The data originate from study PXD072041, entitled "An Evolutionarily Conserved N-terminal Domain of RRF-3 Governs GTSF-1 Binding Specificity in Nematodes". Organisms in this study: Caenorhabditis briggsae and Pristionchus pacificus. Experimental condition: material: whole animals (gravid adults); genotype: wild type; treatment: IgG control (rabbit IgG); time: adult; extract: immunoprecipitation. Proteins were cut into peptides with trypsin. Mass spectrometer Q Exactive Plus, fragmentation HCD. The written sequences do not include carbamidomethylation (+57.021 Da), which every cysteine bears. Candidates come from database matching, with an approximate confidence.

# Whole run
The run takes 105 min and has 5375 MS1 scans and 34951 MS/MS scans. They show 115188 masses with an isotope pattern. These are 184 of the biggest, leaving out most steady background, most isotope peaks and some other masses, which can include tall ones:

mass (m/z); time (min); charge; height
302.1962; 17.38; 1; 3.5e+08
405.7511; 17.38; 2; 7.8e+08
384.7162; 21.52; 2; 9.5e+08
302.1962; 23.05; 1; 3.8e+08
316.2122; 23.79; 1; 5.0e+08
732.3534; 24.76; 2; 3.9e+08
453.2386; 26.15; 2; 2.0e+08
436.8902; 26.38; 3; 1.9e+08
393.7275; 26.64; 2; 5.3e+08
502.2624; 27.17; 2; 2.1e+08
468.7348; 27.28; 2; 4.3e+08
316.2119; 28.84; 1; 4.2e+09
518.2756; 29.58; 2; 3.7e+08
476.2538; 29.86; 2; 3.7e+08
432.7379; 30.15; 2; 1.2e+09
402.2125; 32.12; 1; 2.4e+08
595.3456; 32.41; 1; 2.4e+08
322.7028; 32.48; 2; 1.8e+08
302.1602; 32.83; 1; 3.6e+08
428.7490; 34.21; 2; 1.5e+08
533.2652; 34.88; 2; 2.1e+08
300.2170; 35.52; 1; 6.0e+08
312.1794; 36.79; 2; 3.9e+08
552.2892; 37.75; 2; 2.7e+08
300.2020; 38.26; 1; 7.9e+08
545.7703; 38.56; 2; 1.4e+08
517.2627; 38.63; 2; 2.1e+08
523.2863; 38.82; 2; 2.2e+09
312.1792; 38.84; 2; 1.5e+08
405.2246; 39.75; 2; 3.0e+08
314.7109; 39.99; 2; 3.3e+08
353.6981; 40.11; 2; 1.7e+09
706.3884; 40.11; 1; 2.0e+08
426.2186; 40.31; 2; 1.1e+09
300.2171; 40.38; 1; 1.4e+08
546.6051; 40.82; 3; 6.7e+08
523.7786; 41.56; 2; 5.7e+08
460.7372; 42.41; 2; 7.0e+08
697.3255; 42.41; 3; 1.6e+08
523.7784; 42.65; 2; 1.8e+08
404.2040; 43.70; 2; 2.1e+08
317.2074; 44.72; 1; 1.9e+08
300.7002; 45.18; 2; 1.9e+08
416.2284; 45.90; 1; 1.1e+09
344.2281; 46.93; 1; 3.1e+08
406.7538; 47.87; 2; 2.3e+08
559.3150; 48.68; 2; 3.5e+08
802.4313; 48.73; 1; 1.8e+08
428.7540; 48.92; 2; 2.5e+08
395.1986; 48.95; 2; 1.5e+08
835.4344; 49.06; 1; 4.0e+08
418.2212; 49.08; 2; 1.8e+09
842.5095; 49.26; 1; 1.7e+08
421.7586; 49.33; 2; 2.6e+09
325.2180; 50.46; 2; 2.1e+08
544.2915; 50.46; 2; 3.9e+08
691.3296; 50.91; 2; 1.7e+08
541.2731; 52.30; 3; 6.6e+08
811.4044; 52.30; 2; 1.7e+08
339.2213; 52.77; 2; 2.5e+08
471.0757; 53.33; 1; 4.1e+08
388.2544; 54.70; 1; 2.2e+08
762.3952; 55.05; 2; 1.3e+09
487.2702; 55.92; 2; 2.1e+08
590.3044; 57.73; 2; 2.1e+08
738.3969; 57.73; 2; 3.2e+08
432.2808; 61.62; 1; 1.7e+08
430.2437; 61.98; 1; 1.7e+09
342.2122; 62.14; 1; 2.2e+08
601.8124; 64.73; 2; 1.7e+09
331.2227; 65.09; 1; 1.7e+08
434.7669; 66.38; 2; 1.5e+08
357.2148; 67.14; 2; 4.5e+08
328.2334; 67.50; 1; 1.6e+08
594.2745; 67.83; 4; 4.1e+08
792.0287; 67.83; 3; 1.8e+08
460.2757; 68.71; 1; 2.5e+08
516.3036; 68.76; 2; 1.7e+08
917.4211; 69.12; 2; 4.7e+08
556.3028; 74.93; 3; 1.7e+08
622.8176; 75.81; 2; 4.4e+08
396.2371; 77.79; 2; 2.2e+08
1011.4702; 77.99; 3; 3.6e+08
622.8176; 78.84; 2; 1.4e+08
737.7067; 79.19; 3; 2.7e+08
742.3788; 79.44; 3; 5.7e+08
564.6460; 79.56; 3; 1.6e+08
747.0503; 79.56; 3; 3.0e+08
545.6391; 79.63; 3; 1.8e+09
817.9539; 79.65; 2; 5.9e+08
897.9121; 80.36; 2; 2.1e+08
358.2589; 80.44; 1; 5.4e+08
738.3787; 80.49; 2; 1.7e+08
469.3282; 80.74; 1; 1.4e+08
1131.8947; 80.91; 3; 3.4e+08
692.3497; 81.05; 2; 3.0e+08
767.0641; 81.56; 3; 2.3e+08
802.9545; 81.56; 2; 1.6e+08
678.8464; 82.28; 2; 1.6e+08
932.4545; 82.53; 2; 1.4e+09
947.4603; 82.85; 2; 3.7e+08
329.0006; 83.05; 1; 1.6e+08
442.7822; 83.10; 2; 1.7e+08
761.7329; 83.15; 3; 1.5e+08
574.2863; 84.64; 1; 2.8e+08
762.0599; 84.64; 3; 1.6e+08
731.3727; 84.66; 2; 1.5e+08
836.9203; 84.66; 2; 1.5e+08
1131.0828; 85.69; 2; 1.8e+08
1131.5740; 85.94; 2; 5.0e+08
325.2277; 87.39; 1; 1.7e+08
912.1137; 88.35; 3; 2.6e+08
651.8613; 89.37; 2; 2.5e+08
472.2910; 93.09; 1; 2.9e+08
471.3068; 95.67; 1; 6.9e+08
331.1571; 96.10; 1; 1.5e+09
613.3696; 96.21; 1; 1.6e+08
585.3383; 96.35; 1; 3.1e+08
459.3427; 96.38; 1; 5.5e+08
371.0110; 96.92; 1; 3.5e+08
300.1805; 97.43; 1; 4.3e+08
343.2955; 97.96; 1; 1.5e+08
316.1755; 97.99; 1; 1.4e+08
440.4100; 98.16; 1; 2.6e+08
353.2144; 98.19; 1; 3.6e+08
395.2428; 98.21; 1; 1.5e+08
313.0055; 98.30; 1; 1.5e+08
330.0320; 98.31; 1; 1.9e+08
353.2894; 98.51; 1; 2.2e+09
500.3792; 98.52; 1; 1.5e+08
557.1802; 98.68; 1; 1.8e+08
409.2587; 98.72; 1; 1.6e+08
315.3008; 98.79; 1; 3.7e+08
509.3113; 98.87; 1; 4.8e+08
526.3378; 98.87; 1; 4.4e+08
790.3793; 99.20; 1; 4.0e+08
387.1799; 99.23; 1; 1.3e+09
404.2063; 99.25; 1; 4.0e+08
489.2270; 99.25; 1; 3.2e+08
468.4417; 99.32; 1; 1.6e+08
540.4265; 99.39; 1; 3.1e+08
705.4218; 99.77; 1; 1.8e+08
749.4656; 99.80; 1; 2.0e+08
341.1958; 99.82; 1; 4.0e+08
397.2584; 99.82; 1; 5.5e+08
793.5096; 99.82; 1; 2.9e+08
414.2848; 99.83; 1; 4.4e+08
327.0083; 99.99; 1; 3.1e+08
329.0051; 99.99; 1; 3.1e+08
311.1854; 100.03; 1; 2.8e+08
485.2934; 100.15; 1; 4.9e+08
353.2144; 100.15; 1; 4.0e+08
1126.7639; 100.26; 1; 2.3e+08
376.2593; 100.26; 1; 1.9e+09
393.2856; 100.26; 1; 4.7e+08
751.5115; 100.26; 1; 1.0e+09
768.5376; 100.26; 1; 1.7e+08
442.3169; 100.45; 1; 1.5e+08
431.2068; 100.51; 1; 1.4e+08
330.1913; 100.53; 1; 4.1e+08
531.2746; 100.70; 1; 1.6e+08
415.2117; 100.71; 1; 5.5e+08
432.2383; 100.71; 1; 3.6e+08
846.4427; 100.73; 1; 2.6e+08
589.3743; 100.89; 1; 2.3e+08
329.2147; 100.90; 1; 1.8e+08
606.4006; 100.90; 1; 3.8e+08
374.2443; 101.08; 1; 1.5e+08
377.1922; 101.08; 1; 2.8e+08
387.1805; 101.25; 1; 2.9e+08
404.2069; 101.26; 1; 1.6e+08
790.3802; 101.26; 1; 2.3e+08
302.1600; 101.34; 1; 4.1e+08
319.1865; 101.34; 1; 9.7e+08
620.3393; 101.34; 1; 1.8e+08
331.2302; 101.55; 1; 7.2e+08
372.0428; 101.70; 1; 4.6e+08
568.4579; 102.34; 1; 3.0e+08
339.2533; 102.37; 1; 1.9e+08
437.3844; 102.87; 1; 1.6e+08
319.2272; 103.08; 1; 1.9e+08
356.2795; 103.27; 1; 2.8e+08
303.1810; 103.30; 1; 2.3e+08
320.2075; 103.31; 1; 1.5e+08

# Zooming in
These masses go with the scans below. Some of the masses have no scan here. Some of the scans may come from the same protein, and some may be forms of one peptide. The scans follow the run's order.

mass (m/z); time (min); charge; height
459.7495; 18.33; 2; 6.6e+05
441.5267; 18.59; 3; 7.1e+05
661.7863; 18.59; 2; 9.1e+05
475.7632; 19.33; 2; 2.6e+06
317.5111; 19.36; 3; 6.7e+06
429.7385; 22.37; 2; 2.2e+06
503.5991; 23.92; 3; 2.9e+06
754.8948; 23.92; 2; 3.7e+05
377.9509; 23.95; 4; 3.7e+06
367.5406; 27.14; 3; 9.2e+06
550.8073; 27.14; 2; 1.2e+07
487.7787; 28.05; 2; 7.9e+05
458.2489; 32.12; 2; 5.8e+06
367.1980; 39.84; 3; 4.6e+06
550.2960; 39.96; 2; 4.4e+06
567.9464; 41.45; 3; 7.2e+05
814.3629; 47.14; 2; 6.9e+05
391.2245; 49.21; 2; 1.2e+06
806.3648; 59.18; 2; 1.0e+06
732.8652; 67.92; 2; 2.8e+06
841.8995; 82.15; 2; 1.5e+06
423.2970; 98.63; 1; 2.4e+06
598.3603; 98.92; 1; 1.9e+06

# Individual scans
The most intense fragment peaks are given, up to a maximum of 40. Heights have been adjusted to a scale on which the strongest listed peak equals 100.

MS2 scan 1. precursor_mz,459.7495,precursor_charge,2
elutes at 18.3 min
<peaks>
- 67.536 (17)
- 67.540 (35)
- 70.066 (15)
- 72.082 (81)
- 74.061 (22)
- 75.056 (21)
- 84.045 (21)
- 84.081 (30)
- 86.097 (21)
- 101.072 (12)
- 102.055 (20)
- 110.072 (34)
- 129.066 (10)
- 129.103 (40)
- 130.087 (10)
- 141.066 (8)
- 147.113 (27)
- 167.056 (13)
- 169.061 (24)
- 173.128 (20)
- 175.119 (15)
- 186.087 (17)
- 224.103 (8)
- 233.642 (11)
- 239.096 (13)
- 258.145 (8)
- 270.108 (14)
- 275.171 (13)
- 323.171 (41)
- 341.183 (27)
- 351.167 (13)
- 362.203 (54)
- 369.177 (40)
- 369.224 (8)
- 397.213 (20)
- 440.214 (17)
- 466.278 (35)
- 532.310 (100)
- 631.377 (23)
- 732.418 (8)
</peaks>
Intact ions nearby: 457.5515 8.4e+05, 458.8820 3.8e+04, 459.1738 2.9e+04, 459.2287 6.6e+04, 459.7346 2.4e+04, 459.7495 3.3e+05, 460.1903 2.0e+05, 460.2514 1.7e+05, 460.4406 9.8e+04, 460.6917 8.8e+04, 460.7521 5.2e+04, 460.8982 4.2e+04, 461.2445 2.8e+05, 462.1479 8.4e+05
Interpretation: EGTVAVSQK, 99%
Protein: Ribosomal protein L37 (WBGene00273844, A0A2A6B878, Pristionchus pacificus)
Ion assignments:
| m/z | ion |
|---|---|
| 72.082 | immonium V |
| 74.061 | immonium T |
| 84.045 | immonium E-H2O |
| 84.081 | immonium K-NH3 |
| 101.072 | immonium Q |
| 102.055 | a1 |
| 129.103 | y1-H2O |
| 130.087 | y1-NH3 |
| 147.113 | y1 |
| 169.061 | b2-H2O |
| 258.145 | y2-NH3 |
| 270.108 | b3-H2O |
| 275.171 | y2 |
| 362.203 | y3 |
| 369.177 | b4-H2O |
| 440.214 | b5-H2O |
| 532.310 | y5 |
| 631.377 | y6 |
| 732.418 | y7 |

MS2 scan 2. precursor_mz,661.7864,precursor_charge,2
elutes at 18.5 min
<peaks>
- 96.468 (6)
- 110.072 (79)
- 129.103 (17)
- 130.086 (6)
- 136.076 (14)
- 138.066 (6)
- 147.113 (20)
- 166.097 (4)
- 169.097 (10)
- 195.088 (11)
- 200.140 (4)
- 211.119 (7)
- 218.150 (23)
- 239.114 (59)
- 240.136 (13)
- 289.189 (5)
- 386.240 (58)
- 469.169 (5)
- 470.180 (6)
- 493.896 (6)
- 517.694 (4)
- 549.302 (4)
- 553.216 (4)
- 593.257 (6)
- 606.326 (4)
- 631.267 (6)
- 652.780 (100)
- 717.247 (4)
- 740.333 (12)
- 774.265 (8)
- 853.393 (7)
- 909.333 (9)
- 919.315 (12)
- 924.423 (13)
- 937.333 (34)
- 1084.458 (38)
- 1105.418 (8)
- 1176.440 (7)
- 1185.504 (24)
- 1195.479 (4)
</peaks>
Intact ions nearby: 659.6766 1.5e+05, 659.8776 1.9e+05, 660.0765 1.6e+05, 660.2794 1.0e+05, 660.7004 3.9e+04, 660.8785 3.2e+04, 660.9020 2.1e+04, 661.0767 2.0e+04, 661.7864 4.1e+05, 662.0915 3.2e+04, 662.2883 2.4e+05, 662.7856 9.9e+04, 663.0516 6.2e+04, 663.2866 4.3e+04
Interpretation: HTCASCGYPAAK, 99%
Protein: Ribosomal protein L37 (WBGene00273844, A0A2A6B878, Pristionchus pacificus)
Ion assignments:
| m/z | ion |
|---|---|
| 110.072 | immonium H |
| 129.103 | y1-H2O |
| 130.086 | y1-NH3 |
| 136.076 | immonium Y |
| 147.113 | y1 |
| 169.097 | internal PA |
| 200.140 | y2-H2O |
| 211.119 | a2 |
| 218.150 | y2 |
| 239.114 | b2 |
| 240.136 | internal PAA |
| 289.189 | y3 |
| 386.240 | y4 |
| 469.169 | b8++ |
| 470.180 | b4 |
| 517.694 | b9++ |
| 549.302 | y5 |
| 553.216 | b10++ |
| 593.257 | y11++ |
| 606.326 | y6 |
| 652.780 | p-H2O++ |
| 717.247 | b6 |
| 774.265 | b7 |
| 853.393 | y8 |
| 909.333 | a8 |
| 919.315 | b8-H2O |
| 924.423 | y9 |
| 937.333 | b8 |
| 1084.458 | y10 |
| 1105.418 | b10 |
| 1185.504 | y11 |

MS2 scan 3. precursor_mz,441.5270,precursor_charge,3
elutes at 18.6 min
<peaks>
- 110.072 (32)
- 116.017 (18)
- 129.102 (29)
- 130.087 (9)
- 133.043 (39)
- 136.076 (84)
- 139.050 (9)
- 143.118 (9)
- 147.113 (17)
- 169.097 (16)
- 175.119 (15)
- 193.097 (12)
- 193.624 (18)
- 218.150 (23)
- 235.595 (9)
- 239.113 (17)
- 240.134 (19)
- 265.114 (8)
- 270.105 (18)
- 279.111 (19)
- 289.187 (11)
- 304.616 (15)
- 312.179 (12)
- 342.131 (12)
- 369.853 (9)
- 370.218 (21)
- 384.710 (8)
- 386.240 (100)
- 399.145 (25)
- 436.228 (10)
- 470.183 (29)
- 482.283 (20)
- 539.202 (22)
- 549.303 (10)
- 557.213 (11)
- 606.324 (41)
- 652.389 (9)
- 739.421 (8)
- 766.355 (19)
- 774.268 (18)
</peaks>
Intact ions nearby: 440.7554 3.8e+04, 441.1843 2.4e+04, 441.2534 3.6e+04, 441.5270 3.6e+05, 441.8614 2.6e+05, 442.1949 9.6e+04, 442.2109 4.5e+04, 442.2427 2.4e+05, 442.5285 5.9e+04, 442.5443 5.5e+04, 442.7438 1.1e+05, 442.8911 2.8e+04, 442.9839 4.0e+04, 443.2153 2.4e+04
Same neutral mass as scan 2, at another charge and at about the same time. Shared peaks include that scan's b4, b7, y1, y2, y3, y4, y5 and y6.
Interpretation: HTCASCGYPAAK, 99%
Protein: Ribosomal protein L37 (WBGene00273844, A0A2A6B878, Pristionchus pacificus)
Ion assignments:
| m/z | ion |
|---|---|
| 110.072 | immonium H |
| 129.102 | y1-H2O |
| 130.087 | y1-NH3 |
| 133.043 | immonium C(cam) |
| 136.076 | immonium Y |
| 147.113 | y1 |
| 169.097 | internal PA |
| 193.624 | y4++ |
| 218.150 | y2 |
| 235.595 | b4++ |
| 239.113 | b2 |
| 240.134 | internal PAA |
| 270.105 | b5-H2O++ |
| 279.111 | b5++ |
| 289.187 | y3 |
| 386.240 | y4 |
| 399.145 | b3 |
| 470.183 | b4 |
| 539.202 | b5-H2O |
| 549.303 | y5 |
| 557.213 | b5 |
| 606.324 | y6 |
| 766.355 | y7 |
| 774.268 | b7 |

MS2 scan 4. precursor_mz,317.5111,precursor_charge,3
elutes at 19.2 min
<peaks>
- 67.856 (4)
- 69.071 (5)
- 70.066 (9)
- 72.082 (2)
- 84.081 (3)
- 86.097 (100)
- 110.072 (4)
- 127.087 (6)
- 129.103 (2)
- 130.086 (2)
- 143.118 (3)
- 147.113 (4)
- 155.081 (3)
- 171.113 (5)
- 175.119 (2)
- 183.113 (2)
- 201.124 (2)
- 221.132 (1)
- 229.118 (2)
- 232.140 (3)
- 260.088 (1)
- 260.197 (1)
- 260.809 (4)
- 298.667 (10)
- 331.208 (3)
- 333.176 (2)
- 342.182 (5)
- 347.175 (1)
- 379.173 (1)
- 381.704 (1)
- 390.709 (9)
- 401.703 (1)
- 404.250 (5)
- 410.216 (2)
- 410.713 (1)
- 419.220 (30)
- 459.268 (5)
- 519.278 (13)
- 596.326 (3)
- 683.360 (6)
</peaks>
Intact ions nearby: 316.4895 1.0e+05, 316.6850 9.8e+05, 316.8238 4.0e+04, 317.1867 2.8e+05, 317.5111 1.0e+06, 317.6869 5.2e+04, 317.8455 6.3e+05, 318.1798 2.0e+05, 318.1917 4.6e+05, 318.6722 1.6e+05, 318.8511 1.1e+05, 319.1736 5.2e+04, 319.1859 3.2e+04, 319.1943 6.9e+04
Interpretation: IGPSHQVGR, 99%
Protein: Rpl-11.2 (WBGene00203869, A0A2A6BGI5, Pristionchus pacificus)
Ion assignments:
| m/z | ion |
|---|---|
| 70.066 | immonium P |
| 72.082 | immonium V |
| 86.097 | immonium L/I |
| 110.072 | immonium H |
| 127.087 | internal GP-CO |
| 143.118 | a2 |
| 155.081 | internal GP |
| 171.113 | b2 |
| 175.119 | y1 |
| 232.140 | y2 |
| 260.809 | y7+++ |
| 298.667 | y5++ |
| 331.208 | y3 |
| 333.176 | y6-H2O++ |
| 342.182 | y6++ |
| 379.173 | internal GPSH |
| 381.704 | y7-H2O++ |
| 390.709 | y7++ |
| 410.216 | y8-H2O++ |
| 419.220 | y8++ |
| 459.268 | y4 |
| 596.326 | y5 |
| 683.360 | y6 |

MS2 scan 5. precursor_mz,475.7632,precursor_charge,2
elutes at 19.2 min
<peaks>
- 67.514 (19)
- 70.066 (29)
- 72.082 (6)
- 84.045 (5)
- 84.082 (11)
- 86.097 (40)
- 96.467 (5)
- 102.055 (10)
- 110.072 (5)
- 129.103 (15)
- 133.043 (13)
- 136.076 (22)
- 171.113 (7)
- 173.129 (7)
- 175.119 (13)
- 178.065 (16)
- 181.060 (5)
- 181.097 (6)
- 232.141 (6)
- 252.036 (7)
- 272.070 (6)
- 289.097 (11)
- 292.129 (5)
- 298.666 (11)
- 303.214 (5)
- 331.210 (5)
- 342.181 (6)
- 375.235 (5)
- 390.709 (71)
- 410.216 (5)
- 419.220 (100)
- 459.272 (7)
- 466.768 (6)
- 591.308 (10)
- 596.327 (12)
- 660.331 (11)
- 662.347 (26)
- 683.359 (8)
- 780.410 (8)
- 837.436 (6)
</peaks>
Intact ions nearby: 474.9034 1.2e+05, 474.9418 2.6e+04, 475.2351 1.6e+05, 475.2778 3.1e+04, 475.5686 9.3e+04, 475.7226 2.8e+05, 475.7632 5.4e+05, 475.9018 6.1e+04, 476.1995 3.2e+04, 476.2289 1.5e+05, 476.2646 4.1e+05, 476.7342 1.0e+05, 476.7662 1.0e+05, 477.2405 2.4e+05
Same neutral mass as scan 4, in a different charge state and at about the same time. The peaks in common include that scan's y3, y4, y5, y5++, y6, y6++, y7++ and y8++.
Interpretation: IGPSHQVGR, 99%
Protein: Rpl-11.2 (WBGene00203869, A0A2A6BGI5, Pristionchus pacificus)
Ion assignments:
| m/z | ion |
|---|---|
| 70.066 | immonium P |
| 72.082 | immonium V |
| 84.045 | immonium Q-NH3 |
| 86.097 | immonium L/I |
| 110.072 | immonium H |
| 171.113 | b2 |
| 175.119 | y1 |
| 232.141 | y2 |
| 298.666 | y5++ |
| 331.210 | y3 |
| 342.181 | y6++ |
| 390.709 | y7++ |
| 410.216 | y8-H2O++ |
| 419.220 | y8++ |
| 459.272 | y4 |
| 596.327 | y5 |
| 683.359 | y6 |
| 780.410 | y7 |
| 837.436 | y8 |

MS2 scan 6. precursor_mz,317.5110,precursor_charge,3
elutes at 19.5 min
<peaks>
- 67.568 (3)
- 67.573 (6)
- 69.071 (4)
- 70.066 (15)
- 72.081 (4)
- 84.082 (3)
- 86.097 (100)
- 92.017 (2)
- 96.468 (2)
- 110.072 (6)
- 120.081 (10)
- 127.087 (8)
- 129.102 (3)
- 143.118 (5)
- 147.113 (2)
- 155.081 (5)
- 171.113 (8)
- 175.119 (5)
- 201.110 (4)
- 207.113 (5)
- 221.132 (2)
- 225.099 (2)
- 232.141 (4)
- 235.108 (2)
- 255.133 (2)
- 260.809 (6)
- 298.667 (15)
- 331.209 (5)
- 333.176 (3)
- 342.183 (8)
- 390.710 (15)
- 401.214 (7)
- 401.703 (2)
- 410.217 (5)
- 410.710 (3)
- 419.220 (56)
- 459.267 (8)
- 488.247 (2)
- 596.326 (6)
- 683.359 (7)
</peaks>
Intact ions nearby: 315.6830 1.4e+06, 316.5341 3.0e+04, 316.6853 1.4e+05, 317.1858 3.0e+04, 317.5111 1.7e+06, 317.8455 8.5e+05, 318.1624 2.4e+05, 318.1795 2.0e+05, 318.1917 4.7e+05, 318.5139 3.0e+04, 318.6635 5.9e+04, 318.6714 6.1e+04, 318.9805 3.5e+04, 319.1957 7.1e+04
Same precursor as scan 4 and at about the same time. Recurring here: that scan's y4, y5, y5++, y6, y6++, y7++, y7+++ and y8++.
Interpretation: IGPSHQVGR, 99%
Protein: Rpl-11.2 (WBGene00203869, A0A2A6BGI5, Pristionchus pacificus)
Ion assignments:
| m/z | ion |
|---|---|
| 70.066 | immonium P |
| 72.081 | immonium V |
| 86.097 | immonium L/I |
| 110.072 | immonium H |
| 127.087 | internal GP-CO |
| 143.118 | a2 |
| 155.081 | internal GP |
| 171.113 | b2 |
| 175.119 | y1 |
| 225.099 | internal SH |
| 232.141 | y2 |
| 260.809 | y7+++ |
| 298.667 | y5++ |
| 331.209 | y3 |
| 333.176 | y6-H2O++ |
| 342.183 | y6++ |
| 390.710 | y7++ |
| 410.217 | y8-H2O++ |
| 410.710 | y8-NH3++ |
| 419.220 | y8++ |
| 459.267 | y4 |
| 596.326 | y5 |
| 683.359 | y6 |

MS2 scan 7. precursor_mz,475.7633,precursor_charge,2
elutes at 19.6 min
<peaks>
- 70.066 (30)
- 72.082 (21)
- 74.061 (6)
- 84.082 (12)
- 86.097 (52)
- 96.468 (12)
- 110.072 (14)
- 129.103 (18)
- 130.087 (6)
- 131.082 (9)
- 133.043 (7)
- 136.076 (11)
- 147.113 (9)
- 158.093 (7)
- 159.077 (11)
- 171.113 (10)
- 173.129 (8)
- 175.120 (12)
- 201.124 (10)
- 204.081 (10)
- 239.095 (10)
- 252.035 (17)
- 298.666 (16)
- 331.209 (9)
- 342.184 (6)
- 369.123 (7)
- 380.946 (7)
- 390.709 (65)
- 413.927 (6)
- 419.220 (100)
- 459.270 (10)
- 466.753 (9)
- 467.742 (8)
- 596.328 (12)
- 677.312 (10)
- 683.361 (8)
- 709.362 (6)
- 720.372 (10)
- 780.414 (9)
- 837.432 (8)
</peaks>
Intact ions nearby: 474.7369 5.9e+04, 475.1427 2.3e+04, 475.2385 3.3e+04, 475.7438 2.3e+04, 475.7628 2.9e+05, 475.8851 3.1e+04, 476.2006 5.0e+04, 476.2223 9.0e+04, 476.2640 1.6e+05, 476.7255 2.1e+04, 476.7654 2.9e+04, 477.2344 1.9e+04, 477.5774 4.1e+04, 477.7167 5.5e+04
Same precursor as scan 5 and at about the same time. Recurring here: scan 5's y5, y5++, y6, y6++, y7, y7++, y8 and y8++.
Interpretation: IGPSHQVGR, 99%
Protein: Rpl-11.2 (WBGene00203869, A0A2A6BGI5, Pristionchus pacificus)
Ion assignments:
| m/z | ion |
|---|---|
| 70.066 | immonium P |
| 72.082 | immonium V |
| 86.097 | immonium L/I |
| 110.072 | immonium H |
| 158.093 | y1-NH3 |
| 171.113 | b2 |
| 175.120 | y1 |
| 298.666 | y5++ |
| 331.209 | y3 |
| 342.184 | y6++ |
| 390.709 | y7++ |
| 419.220 | y8++ |
| 459.270 | y4 |
| 466.753 | p-H2O++ |
| 596.328 | y5 |
| 683.361 | y6 |
| 780.414 | y7 |
| 837.432 | y8 |

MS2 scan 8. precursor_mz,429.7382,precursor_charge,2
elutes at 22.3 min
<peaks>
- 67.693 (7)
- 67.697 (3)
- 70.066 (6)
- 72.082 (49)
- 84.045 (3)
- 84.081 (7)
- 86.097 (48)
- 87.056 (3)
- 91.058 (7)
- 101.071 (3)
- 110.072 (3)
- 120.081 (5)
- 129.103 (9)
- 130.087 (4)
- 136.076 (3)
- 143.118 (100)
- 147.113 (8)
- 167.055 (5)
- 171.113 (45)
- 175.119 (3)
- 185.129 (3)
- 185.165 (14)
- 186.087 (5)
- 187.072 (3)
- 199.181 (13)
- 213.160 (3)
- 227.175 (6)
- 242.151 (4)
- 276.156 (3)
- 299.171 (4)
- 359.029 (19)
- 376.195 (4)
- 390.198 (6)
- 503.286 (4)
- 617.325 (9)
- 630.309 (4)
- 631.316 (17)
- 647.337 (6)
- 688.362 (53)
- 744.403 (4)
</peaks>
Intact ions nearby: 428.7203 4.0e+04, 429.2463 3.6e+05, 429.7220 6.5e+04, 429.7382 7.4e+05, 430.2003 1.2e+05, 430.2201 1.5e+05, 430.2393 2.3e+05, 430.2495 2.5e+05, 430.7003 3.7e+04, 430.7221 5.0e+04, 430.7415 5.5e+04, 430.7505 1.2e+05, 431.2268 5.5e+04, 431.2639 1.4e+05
Interpretation: AVANINEK, 99%
Protein: Enolase (WBGene00096341, A0A2A6CXA8, Pristionchus pacificus)
Ion assignments:
| m/z | ion |
|---|---|
| 72.082 | immonium V |
| 84.045 | immonium E-H2O |
| 84.081 | immonium K-NH3 |
| 86.097 | immonium L/I |
| 87.056 | immonium N |
| 129.103 | y1-H2O |
| 130.087 | y1-NH3 |
| 143.118 | a2 |
| 147.113 | y1 |
| 171.113 | b2 |
| 186.087 | internal AN |
| 242.151 | b3 |
| 276.156 | y2 |
| 299.171 | internal ANI |
| 390.198 | y3 |
| 503.286 | y4 |
| 617.325 | y5 |
| 688.362 | y6 |

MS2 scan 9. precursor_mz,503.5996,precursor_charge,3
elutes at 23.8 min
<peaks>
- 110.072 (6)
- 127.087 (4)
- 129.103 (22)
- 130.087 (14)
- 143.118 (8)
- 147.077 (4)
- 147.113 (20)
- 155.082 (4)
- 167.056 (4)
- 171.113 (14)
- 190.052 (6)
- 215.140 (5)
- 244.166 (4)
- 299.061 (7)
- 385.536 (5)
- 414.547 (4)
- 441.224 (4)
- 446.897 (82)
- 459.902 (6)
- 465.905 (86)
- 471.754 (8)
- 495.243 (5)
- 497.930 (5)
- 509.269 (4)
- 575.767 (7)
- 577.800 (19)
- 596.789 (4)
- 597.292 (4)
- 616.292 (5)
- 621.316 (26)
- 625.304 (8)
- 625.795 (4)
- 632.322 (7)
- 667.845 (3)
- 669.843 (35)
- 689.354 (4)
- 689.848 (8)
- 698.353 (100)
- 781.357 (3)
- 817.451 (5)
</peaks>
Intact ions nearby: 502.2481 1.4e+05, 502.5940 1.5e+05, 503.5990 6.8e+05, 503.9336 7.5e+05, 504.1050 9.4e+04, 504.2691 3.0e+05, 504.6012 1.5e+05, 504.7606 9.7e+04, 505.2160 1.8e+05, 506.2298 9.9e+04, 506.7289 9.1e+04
Compared with scan 7, this peptide measures about 558.26 Da heavier. Recurring here: scan 7's b2. Shifted by that mass, divided by the ion's charge: that scan's y5++ to 577.800 (y10++ here), y6++ to 621.316 (y11++ here), y7++ to 669.843 (y12++ here), y8++ to 698.353 (y13++ here).
Interpretation: IGPSHQVGRDESVK, 90%
Protein: Rpl-11.2 (WBGene00203869, A0A2A6BGI5, Pristionchus pacificus)
Ion assignments:
| m/z | ion |
|---|---|
| 110.072 | immonium H |
| 127.087 | internal GP-CO |
| 129.103 | y1-H2O |
| 130.087 | y1-NH3 |
| 143.118 | a2 |
| 147.113 | y1 |
| 155.082 | internal GP |
| 171.113 | b2 |
| 414.547 | y11+++ |
| 446.897 | y12+++ |
| 465.905 | y13+++ |
| 509.269 | y9++ |
| 577.800 | y10++ |
| 621.316 | y11++ |
| 669.843 | y12++ |
| 689.354 | y13-H2O++ |
| 698.353 | y13++ |

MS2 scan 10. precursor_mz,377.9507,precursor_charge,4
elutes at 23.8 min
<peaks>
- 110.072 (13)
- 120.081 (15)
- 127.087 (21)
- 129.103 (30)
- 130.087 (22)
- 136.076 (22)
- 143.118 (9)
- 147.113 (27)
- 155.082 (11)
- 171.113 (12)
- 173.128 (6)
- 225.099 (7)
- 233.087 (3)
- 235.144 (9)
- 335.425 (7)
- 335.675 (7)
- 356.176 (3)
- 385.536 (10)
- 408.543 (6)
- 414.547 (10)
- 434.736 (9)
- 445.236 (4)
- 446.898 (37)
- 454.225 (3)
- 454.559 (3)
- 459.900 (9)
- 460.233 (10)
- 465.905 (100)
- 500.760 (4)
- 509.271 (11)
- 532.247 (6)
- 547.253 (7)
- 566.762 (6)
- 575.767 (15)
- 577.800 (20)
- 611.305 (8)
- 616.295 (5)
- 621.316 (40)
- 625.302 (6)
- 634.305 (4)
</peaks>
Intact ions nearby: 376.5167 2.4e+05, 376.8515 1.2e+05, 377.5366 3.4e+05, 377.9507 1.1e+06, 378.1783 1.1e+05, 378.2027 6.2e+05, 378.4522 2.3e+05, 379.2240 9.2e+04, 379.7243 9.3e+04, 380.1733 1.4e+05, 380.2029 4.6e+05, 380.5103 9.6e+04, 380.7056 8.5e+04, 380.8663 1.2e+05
The same neutral mass as scan 9, at another charge and at about the same time. Shared peaks include that scan's b2, y1, y9++, y10++, y11++, y11+++, y12+++ and y13+++.
Interpretation: IGPSHQVGRDESVK, 99%
Protein: Rpl-11.2 (WBGene00203869, A0A2A6BGI5, Pristionchus pacificus)
Ion assignments:
| m/z | ion |
|---|---|
| 110.072 | immonium H |
| 127.087 | internal GP-CO |
| 129.103 | y1-H2O |
| 130.087 | y1-NH3 |
| 143.118 | a2 |
| 147.113 | y1 |
| 155.082 | internal GP |
| 171.113 | b2 |
| 225.099 | internal SH |
| 335.425 | y12++++ |
| 335.675 | y12++++ isotope |
| 385.536 | y10+++ |
| 414.547 | y11+++ |
| 446.898 | y12+++ |
| 465.905 | y13+++ |
| 500.760 | y9-NH3++ |
| 509.271 | y9++ |
| 577.800 | y10++ |
| 621.316 | y11++ |

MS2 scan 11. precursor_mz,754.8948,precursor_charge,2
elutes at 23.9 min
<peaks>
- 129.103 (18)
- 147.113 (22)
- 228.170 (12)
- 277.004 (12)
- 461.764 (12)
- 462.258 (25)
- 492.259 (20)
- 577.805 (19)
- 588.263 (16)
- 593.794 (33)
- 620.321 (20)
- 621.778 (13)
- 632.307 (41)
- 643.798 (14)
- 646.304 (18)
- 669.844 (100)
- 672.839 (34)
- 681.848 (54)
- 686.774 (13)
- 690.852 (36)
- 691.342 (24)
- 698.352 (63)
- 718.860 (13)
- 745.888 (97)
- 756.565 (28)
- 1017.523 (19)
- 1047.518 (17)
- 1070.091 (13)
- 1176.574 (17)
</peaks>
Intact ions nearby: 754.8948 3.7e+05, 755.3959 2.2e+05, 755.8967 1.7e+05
Same neutral mass as scan 9, at another charge and at about the same time. Shared peaks include scan 9's y1, y10++, y12++ and y13++.
Interpretation: IGPSHQVGRDESVK, 99%
Protein: Rpl-11.2 (WBGene00203869, A0A2A6BGI5, Pristionchus pacificus)
Ion assignments:
| m/z | ion |
|---|---|
| 129.103 | y1-H2O |
| 147.113 | y1 |
| 228.170 | y2-H2O |
| 462.258 | y4 |
| 492.259 | b5 |
| 577.805 | y10++ |
| 620.321 | b6 |
| 632.307 | b12++ |
| 669.844 | y12++ |
| 672.839 | b13-H2O++ |
| 681.848 | b13++ |
| 698.352 | y13++ |
| 745.888 | p-H2O++ |
| 1017.523 | y9 |
| 1047.518 | b10 |
| 1176.574 | b11 |

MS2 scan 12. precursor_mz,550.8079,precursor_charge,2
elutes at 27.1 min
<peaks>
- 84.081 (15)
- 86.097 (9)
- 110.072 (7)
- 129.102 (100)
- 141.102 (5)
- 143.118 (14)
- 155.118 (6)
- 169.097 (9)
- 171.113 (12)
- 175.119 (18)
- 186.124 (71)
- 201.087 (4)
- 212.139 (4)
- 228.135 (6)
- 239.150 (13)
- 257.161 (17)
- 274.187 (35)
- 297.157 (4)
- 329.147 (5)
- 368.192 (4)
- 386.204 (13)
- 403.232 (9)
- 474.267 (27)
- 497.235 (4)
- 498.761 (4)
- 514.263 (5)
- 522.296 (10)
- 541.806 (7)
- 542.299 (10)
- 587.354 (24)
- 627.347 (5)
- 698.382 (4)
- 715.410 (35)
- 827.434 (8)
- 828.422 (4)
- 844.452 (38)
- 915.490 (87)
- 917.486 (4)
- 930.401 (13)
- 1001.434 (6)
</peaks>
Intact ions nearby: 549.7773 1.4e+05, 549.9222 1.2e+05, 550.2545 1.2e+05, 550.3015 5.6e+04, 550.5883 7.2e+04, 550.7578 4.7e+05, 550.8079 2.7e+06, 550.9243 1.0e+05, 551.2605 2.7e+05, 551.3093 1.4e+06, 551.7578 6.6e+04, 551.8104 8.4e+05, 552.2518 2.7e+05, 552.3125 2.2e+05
Interpretation: GKAEQIAEVR, 99%
Protein: Rpl-11.2 (WBGene00203869, A0A2A6BGI5, Pristionchus pacificus)
Ion assignments:
| m/z | ion |
|---|---|
| 84.081 | immonium K-NH3 |
| 86.097 | immonium L/I |
| 169.097 | b2-NH3 |
| 175.119 | y1 |
| 186.124 | b2 |
| 201.087 | internal AE |
| 239.150 | b3-H2O |
| 257.161 | b3 |
| 274.187 | y2 |
| 329.147 | internal AEQ |
| 368.192 | b4-H2O |
| 386.204 | b4 |
| 403.232 | y3 |
| 474.267 | y4 |
| 497.235 | b5-NH3 |
| 514.263 | b5 |
| 522.296 | y9++ |
| 541.806 | p-H2O++ |
| 542.299 | p-NH3++ |
| 587.354 | y5 |
| 627.347 | b6 |
| 698.382 | b7 |
| 715.410 | y6 |
| 827.434 | b8 |
| 844.452 | y7 |
| 915.490 | y8 |

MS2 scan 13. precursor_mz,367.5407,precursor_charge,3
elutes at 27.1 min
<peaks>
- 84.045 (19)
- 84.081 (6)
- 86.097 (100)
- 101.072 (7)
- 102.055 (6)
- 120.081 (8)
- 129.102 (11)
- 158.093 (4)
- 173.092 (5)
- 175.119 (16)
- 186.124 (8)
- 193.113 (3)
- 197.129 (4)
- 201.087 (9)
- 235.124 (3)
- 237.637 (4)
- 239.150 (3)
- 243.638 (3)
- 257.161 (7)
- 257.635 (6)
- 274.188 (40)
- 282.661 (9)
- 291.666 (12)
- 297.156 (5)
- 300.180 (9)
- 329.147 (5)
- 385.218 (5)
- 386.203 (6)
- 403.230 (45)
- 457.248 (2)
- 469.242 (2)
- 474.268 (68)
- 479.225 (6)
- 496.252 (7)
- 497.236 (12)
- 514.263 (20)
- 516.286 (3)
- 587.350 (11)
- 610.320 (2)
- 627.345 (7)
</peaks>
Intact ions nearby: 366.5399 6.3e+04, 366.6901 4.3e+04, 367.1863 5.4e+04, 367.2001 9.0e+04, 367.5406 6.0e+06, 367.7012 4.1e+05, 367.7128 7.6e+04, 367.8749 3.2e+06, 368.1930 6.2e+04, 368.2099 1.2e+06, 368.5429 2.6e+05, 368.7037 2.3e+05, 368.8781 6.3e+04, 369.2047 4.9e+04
The same neutral mass as scan 12, at another charge and at about the same time. Recurring here: scan 12's b4, b5, b6, y1, y2, y3, y4 and y5.
Interpretation: GKAEQIAEVR, 99%
Protein: Rpl-11.2 (WBGene00203869, A0A2A6BGI5, Pristionchus pacificus)
Ion assignments:
| m/z | ion |
|---|---|
| 84.045 | immonium E-H2O |
| 84.081 | immonium K-NH3 |
| 86.097 | immonium L/I |
| 101.072 | immonium Q |
| 102.055 | immonium E |
| 120.081 | b3-H2O++ |
| 158.093 | y1-NH3 |
| 173.092 | internal AE-CO |
| 175.119 | y1 |
| 186.124 | b2 |
| 193.113 | y3-H2O++ |
| 201.087 | internal AE |
| 237.637 | y4++ |
| 239.150 | b3-H2O |
| 257.161 | b3 |
| 257.635 | b5++ |
| 274.188 | y2 |
| 329.147 | internal AEQ |
| 385.218 | y3-H2O |
| 386.203 | b4 |
| 403.230 | y3 |
| 474.268 | y4 |
| 496.252 | b5-H2O |
| 497.236 | b5-NH3 |
| 514.263 | b5 |
| 587.350 | y5 |
| 610.320 | b6-NH3 |
| 627.345 | b6 |

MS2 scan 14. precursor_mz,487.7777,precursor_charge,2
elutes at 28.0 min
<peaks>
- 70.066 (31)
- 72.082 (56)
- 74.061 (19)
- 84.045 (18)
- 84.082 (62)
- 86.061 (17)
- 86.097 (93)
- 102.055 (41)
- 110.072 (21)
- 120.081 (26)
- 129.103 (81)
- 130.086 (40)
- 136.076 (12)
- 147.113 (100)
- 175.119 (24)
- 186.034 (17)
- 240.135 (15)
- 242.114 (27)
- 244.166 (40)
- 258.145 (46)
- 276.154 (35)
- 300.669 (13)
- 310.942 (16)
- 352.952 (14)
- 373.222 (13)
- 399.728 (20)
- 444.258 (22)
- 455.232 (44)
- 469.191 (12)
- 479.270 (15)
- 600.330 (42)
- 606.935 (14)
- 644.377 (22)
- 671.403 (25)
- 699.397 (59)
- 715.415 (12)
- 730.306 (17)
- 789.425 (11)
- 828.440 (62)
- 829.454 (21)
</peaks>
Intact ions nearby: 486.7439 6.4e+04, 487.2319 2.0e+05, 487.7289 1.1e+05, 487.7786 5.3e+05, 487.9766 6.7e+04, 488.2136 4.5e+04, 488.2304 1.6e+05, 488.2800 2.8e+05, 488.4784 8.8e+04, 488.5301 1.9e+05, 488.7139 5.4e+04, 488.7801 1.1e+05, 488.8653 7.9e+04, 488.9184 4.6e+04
Interpretation: RIQMAVEK, 90%
Protein: Enolase (WBGene00096341, A0A2A6CXA8, Pristionchus pacificus)
Ion assignments:
| m/z | ion |
|---|---|
| 72.082 | immonium V |
| 84.045 | immonium E-H2O |
| 84.082 | immonium K-NH3 |
| 86.097 | immonium L/I |
| 102.055 | immonium E |
| 129.103 | y1-H2O |
| 130.086 | y1-NH3 |
| 147.113 | y1 |
| 258.145 | y2-H2O |
| 276.154 | y2 |
| 300.669 | b5++ |
| 600.330 | b5 |
| 671.403 | a6 |
| 699.397 | b6 |
| 828.440 | b7 |

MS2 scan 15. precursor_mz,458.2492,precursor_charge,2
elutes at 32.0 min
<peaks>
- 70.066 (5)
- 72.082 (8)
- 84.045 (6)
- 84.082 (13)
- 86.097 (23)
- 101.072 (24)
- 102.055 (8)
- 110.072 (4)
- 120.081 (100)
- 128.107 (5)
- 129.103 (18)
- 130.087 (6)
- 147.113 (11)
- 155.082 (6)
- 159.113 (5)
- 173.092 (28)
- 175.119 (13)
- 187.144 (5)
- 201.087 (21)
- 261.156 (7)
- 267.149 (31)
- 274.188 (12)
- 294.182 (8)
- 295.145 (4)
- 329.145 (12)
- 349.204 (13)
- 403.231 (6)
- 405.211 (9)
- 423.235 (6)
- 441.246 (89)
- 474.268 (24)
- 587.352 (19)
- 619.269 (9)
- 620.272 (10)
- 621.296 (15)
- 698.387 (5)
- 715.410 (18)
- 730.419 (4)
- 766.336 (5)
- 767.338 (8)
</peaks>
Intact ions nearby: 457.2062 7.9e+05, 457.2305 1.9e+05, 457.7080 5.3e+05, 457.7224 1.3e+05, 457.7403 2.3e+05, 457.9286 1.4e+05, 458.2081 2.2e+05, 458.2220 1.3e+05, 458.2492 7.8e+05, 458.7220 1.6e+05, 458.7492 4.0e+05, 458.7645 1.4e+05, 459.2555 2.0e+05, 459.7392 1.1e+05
Compared with scan 13, the neutral mass is about 185.12 Da lighter. The peaks in common include scan 13's y1, y2, y3, y4 and y5. Shifted by that mass: that scan's b4 to 201.087 (b2 here), b5 to 329.145 (b3 here).
Interpretation: AEQIAEVR, 99%
Protein: Rpl-11.2 (WBGene00203869, A0A2A6BGI5, Pristionchus pacificus)
Ion assignments:
| m/z | ion |
|---|---|
| 72.082 | immonium V |
| 84.045 | immonium E-H2O |
| 86.097 | immonium L/I |
| 101.072 | immonium Q |
| 102.055 | immonium E |
| 173.092 | a2 |
| 175.119 | y1 |
| 201.087 | b2 |
| 274.188 | y2 |
| 294.182 | y5++ |
| 329.145 | b3 |
| 349.204 | y6-H2O++ |
| 403.231 | y3 |
| 474.268 | y4 |
| 587.352 | y5 |
| 698.387 | y6-NH3 |
| 715.410 | y6 |

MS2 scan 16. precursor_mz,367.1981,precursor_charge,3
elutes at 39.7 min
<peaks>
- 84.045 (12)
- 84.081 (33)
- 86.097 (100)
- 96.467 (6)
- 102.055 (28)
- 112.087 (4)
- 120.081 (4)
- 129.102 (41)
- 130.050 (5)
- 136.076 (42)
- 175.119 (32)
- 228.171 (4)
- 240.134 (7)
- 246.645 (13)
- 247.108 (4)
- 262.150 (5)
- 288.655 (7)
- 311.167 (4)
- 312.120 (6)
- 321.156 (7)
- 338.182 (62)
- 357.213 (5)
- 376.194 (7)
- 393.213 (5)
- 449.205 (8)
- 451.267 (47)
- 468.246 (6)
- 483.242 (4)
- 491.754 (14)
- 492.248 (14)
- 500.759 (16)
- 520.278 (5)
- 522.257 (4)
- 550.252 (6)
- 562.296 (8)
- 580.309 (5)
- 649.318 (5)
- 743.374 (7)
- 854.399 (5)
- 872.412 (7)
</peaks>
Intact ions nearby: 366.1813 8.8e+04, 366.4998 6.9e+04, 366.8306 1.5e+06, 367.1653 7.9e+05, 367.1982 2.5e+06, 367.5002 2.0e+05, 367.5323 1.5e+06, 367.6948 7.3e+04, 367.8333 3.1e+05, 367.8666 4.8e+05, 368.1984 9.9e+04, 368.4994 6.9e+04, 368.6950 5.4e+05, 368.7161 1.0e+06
Interpretation: VKEYELYR, 99%
Protein: Rpl-11.2 (WBGene00203869, A0A2A6BGI5, Pristionchus pacificus)
Ion assignments:
| m/z | ion |
|---|---|
| 84.045 | immonium E-H2O |
| 84.081 | immonium K-NH3 |
| 86.097 | immonium L/I |
| 102.055 | immonium E |
| 112.087 | immonium R-NH3 |
| 136.076 | immonium Y |
| 175.119 | y1 |
| 228.171 | b2 |
| 321.156 | y2-NH3 |
| 338.182 | y2 |
| 357.213 | b3 |
| 451.267 | y3 |
| 491.754 | y7-H2O++ |
| 492.248 | y7-NH3++ |
| 500.759 | y7++ |
| 520.278 | b4 |
| 550.252 | internal KEYE |
| 562.296 | y4-H2O |
| 580.309 | y4 |
| 649.318 | b5 |
| 743.374 | y5 |
| 854.399 | y6-H2O |
| 872.412 | y6 |

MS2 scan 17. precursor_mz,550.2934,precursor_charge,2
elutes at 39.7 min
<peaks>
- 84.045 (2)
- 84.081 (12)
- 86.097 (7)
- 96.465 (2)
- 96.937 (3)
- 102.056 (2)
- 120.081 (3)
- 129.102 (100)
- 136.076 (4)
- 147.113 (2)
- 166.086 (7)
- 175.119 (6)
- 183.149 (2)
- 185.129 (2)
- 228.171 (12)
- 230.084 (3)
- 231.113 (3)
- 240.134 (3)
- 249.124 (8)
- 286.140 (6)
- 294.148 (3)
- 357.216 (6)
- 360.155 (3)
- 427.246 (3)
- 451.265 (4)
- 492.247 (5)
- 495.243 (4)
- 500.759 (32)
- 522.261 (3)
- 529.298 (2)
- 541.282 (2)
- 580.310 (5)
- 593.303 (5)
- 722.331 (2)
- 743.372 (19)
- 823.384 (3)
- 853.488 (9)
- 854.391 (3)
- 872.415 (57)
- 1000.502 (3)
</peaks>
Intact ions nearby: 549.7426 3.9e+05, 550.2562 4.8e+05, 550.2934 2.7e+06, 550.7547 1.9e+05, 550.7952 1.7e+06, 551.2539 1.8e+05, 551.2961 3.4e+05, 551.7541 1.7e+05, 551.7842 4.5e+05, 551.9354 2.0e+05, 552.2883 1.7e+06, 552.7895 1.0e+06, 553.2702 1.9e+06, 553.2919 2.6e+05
The same neutral mass as scan 16, at another charge and at about the same time. The peaks in common include that scan's b2, b3, y1, y3, y4, y5, y6 and y7++.
Interpretation: VKEYELYR, 99%
Protein: Rpl-11.2 (WBGene00203869, A0A2A6BGI5, Pristionchus pacificus)
Ion assignments:
| m/z | ion |
|---|---|
| 84.045 | immonium E-H2O |
| 84.081 | immonium K-NH3 |
| 86.097 | immonium L/I |
| 102.056 | immonium E |
| 136.076 | immonium Y |
| 175.119 | y1 |
| 228.171 | b2 |
| 357.216 | b3 |
| 451.265 | y3 |
| 492.247 | y7-NH3++ |
| 500.759 | y7++ |
| 541.282 | p-H2O++ |
| 580.310 | y4 |
| 743.372 | y5 |
| 872.415 | y6 |
| 1000.502 | y7 |

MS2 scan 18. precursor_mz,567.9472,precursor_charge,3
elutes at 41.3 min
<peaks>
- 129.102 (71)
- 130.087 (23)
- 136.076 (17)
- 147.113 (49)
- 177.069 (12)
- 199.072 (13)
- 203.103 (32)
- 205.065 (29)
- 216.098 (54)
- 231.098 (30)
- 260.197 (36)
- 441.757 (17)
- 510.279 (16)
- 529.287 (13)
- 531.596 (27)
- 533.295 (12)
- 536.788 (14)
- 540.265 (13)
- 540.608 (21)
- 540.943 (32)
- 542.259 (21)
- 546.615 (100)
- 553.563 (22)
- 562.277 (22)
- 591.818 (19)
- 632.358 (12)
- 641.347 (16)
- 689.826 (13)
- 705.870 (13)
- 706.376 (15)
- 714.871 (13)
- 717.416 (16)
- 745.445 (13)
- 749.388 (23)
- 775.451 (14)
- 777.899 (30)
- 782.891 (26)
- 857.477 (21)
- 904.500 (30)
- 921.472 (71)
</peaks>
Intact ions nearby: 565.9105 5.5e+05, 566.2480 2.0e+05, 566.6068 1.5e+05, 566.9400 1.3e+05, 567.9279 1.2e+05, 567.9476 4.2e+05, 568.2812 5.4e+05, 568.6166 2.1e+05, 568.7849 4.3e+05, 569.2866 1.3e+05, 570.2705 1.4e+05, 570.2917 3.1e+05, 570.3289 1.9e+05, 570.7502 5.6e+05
Interpretation: M(ox)GSEVYHHLKDEIK, 99%
Protein: Enolase (WBGene00096341, A0A2A6CXA8, Pristionchus pacificus)
Ion assignments:
| m/z | ion |
|---|---|
| 129.102 | y1-H2O |
| 130.087 | y1-NH3 |
| 136.076 | immonium Y |
| 147.113 | y1 |
| 177.069 | a2 |
| 205.065 | b2 |
| 260.197 | y2 |
| 441.757 | y7++ |
| 510.279 | y8++ |
| 546.615 | p-CH4SO+++ |
| 562.277 | p-NH3+++ |
| 591.818 | y9++ |
| 632.358 | y5 |
| 641.347 | y10++ |
| 705.870 | y11++ |
| 706.376 | y11++ isotope |
| 745.445 | y6 |
| 749.388 | y12++ |
| 777.899 | y13++ |

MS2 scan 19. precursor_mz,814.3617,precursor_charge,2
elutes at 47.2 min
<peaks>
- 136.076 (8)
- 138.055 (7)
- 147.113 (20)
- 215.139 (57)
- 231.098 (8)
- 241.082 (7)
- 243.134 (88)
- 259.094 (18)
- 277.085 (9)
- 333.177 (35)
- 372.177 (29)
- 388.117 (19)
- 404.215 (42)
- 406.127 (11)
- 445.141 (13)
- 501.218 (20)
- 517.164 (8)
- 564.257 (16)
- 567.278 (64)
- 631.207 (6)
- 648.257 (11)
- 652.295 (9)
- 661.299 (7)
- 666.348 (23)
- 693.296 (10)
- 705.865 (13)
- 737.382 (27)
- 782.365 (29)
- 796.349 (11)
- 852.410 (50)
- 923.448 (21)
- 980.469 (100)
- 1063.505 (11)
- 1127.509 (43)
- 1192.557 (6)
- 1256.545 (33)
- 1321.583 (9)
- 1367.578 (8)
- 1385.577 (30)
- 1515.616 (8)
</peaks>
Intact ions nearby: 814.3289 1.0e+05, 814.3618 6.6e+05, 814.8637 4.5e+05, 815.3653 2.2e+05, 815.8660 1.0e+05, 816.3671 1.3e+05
Interpretation: IEEEM(ox)GADAVYAGEK, 99%
Protein: Enolase (WBGene00096341, A0A2A6CXA8, Pristionchus pacificus)
Ion assignments:
| m/z | ion |
|---|---|
| 136.076 | immonium Y |
| 147.113 | y1 |
| 215.139 | a2 |
| 231.098 | internal EE-CO |
| 241.082 | internal EE-H2O |
| 243.134 | b2 |
| 259.094 | internal EE |
| 277.085 | internal EM(ox) |
| 333.177 | y3 |
| 372.177 | b3 |
| 388.117 | internal EEM(ox)-H2O |
| 404.215 | y4 |
| 406.127 | internal EEM(ox) |
| 501.218 | b4 |
| 564.257 | y11++ |
| 567.278 | y5 |
| 648.257 | b5 |
| 661.299 | y13-CH4SO++ |
| 666.348 | y6 |
| 693.296 | y13++ |
| 737.382 | y7 |
| 782.365 | p-CH4SO++ |
| 852.410 | y8 |
| 923.448 | y9 |
| 980.469 | y10 |
| 1063.505 | y11-CH4SO |
| 1127.509 | y11 |
| 1192.557 | y12-CH4SO |
| 1256.545 | y12 |
| 1321.583 | y13-CH4SO |
| 1367.578 | y13-H2O |
| 1385.577 | y13 |

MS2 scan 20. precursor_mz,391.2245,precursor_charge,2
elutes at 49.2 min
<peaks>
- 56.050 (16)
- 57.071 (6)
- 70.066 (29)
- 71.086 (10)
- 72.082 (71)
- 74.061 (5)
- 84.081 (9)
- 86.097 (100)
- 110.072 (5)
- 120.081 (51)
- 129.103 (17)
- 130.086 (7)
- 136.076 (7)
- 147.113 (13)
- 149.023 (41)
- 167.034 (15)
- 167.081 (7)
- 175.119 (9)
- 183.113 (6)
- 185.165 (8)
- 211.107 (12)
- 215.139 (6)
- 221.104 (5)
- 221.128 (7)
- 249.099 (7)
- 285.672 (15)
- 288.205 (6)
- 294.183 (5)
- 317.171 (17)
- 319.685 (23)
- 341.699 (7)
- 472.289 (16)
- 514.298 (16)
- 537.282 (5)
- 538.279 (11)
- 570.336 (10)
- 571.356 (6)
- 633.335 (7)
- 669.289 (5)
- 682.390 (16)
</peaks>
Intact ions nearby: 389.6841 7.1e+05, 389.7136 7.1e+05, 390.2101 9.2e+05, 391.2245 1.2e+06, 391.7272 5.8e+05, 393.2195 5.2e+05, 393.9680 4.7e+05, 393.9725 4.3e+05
Interpretation: none found

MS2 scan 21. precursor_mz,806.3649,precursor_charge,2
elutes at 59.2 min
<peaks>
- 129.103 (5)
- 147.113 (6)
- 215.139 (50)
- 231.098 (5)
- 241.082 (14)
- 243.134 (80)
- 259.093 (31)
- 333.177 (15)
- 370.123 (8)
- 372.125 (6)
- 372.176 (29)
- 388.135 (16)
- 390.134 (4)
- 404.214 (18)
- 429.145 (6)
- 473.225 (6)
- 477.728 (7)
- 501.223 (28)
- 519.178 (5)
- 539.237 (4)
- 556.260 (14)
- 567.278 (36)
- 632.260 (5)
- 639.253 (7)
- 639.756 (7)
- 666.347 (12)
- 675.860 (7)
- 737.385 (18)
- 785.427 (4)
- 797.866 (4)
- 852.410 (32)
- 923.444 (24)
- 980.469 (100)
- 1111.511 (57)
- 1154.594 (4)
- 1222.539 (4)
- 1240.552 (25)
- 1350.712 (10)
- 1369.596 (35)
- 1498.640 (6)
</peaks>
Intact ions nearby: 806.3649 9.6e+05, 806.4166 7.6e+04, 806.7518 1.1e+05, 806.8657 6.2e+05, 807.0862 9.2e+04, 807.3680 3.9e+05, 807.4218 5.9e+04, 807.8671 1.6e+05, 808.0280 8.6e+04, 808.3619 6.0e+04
Against scan 19, the neutral mass is about 15.99 Da lighter. Recurring here: scan 19's y3, y4, y5, y6, y7, y8, y9 and y10. Shifted by that mass, divided by the ion's charge: that scan's b5 to 632.260, y11 to 1111.511, y11++ to 556.260, y12 to 1240.552, y13 to 1369.596.
Interpretation: IEEEMGADAVYAGEK, 99%
Protein: Enolase (WBGene00096341, A0A2A6CXA8, Pristionchus pacificus)
Ion assignments:
| m/z | ion |
|---|---|
| 129.103 | y1-H2O |
| 147.113 | y1 |
| 215.139 | a2 |
| 231.098 | internal EE-CO |
| 241.082 | internal EE-H2O |
| 243.134 | b2 |
| 259.093 | internal EE |
| 333.177 | y3 |
| 370.123 | internal EEE-H2O |
| 372.125 | internal EEM-H2O |
| 372.176 | b3 |
| 388.135 | internal EEE |
| 390.134 | internal EEM |
| 404.214 | y4 |
| 473.225 | a4 |
| 501.223 | b4 |
| 519.178 | internal EEEM |
| 556.260 | y11++ |
| 567.278 | y5 |
| 632.260 | b5 |
| 666.347 | y6 |
| 737.385 | y7 |
| 852.410 | y8 |
| 923.444 | y9 |
| 980.469 | y10 |
| 1111.511 | y11 |
| 1222.539 | y12-H2O |
| 1240.552 | y12 |
| 1369.596 | y13 |
| 1498.640 | y14 |

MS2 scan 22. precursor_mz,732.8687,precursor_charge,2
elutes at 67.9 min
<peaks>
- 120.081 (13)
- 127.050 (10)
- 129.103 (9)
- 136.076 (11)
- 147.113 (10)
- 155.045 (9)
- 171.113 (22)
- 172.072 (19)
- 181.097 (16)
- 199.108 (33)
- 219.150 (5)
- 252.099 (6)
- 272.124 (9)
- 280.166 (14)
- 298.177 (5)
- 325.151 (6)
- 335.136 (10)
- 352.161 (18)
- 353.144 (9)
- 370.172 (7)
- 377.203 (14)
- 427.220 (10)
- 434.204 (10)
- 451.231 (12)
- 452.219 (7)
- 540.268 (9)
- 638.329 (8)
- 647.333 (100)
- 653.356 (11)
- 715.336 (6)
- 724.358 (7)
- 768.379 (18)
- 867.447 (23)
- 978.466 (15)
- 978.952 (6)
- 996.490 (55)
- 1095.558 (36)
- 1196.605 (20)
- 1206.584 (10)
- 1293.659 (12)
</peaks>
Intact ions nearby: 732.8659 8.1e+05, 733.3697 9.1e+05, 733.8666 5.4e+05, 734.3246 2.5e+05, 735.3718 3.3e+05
Interpretation: GNPTVEVDLYTEK, 99%
Protein: Enolase (WBGene00096341, A0A2A6CXA8, Pristionchus pacificus)
Ion assignments:
| m/z | ion |
|---|---|
| 129.103 | y1-H2O |
| 136.076 | immonium Y |
| 147.113 | y1 |
| 155.045 | b2-NH3 |
| 171.113 | internal PT-CO |
| 172.072 | b2 |
| 181.097 | internal PT-H2O |
| 199.108 | internal PT |
| 252.099 | b3-NH3 |
| 280.166 | internal PTV-H2O |
| 298.177 | internal PTV |
| 352.161 | b4-H2O |
| 353.144 | b4-NH3 |
| 370.172 | b4 |
| 377.203 | y3 |
| 427.220 | internal PTVE |
| 451.231 | b5-H2O |
| 452.219 | b5-NH3 |
| 540.268 | y4 |
| 638.329 | y11-H2O++ |
| 647.333 | y11++ |
| 653.356 | y5 |
| 724.358 | p-NH3++ |
| 768.379 | y6 |
| 867.447 | y7 |
| 996.490 | y8 |
| 1095.558 | y9 |
| 1196.605 | y10 |
| 1293.659 | y11 |

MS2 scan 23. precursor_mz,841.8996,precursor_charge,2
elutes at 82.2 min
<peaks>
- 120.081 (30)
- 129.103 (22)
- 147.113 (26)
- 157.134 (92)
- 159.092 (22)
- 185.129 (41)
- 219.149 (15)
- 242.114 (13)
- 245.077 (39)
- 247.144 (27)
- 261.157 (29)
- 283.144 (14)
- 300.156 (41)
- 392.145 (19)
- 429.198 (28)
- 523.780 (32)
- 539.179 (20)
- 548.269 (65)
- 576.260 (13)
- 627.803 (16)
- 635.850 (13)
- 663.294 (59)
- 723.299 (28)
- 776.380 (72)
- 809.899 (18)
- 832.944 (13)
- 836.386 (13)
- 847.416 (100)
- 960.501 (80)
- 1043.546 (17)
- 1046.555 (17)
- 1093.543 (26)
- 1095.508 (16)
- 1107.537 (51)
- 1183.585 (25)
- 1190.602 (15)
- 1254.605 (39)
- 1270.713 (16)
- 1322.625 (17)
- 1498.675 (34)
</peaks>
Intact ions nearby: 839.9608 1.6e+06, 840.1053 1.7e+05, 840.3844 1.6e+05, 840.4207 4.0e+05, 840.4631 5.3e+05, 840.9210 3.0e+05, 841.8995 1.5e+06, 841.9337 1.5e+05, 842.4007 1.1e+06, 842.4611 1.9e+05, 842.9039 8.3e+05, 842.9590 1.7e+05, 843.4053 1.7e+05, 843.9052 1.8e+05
Interpretation: AIDEFM(ox)LALDGTENK, 99%
Protein: Enolase (WBGene00096341, A0A2A6CXA8, Pristionchus pacificus)
Ion assignments:
| m/z | ion |
|---|---|
| 120.081 | immonium F |
| 129.103 | y1-H2O |
| 147.113 | y1 |
| 157.134 | a2 |
| 185.129 | b2 |
| 245.077 | internal DE |
| 261.157 | y2 |
| 300.156 | b3 |
| 392.145 | internal DEF |
| 429.198 | b4 |
| 539.179 | internal DEFM(ox) |
| 548.269 | y5 |
| 627.803 | y11++ |
| 663.294 | y6 |
| 723.299 | b6 |
| 776.380 | y7 |
| 809.899 | p-CH4SO++ |
| 836.386 | b7 |
| 847.416 | y8 |
| 960.501 | y9 |
| 1107.537 | y10 |
| 1190.602 | y11-CH4SO |
| 1254.605 | y11 |
| 1498.675 | y13 |

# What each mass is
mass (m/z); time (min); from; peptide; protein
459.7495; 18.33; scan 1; EGTVAVSQK; Ribosomal protein L37 (A0A2A6B878)
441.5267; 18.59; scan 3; HTCASCGYPAAK; Ribosomal protein L37 (A0A2A6B878)
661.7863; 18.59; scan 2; HTCASCGYPAAK; Ribosomal protein L37 (A0A2A6B878)
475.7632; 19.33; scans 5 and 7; IGPSHQVGR; Rpl-11.2 (A0A2A6BGI5)
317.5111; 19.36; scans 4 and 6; IGPSHQVGR; Rpl-11.2 (A0A2A6BGI5)
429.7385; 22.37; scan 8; AVANINEK; Enolase (A0A2A6CXA8)
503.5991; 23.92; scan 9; IGPSHQVGRDESVK; Rpl-11.2 (A0A2A6BGI5)
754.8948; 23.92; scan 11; IGPSHQVGRDESVK; Rpl-11.2 (A0A2A6BGI5)
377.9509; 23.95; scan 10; IGPSHQVGRDESVK; Rpl-11.2 (A0A2A6BGI5)
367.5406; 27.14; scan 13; GKAEQIAEVR; Rpl-11.2 (A0A2A6BGI5)
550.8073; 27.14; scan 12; GKAEQIAEVR; Rpl-11.2 (A0A2A6BGI5)
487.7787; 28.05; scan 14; RIQMAVEK; Enolase (A0A2A6CXA8)
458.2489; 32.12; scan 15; AEQIAEVR; Rpl-11.2 (A0A2A6BGI5)
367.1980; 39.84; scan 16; VKEYELYR; Rpl-11.2 (A0A2A6BGI5)
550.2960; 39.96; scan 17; VKEYELYR; Rpl-11.2 (A0A2A6BGI5)
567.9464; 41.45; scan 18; M(ox)GSEVYHHLKDEIK; Enolase (A0A2A6CXA8)
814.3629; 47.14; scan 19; IEEEM(ox)GADAVYAGEK; Enolase (A0A2A6CXA8)
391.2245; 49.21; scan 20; unlabelled; -
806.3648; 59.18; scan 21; IEEEMGADAVYAGEK; Enolase (A0A2A6CXA8)
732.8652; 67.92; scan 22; GNPTVEVDLYTEK; Enolase (A0A2A6CXA8)
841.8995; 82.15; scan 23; AIDEFM(ox)LALDGTENK; Enolase (A0A2A6CXA8)
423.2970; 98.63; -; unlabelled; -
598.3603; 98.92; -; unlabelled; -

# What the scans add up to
- Scans 1, 2 and 3: 2 peptides of Ribosomal protein L37 (WBGene00273844, A0A2A6B878, Pristionchus pacificus). These scans cover residues 48-59 and 96-104 of its 113 residues.
- Scans 4, 5, 6, 7, 9, 10, 11, 12, 13, 15, 16 and 17: 5 peptides of Rpl-11.2 (WBGene00203869, A0A2A6BGI5, Pristionchus pacificus). These scans cover residues 2-11, 96-103 and 160-173 of its 200 residues.
- Scans 8, 14, 18, 19, 21, 22 and 23: 6 peptides of Enolase (WBGene00096341, A0A2A6CXA8, Pristionchus pacificus). These scans cover residues 16-28, 65-72, 89-103, 184-197, 351-358 and 396-410 of its 416 residues.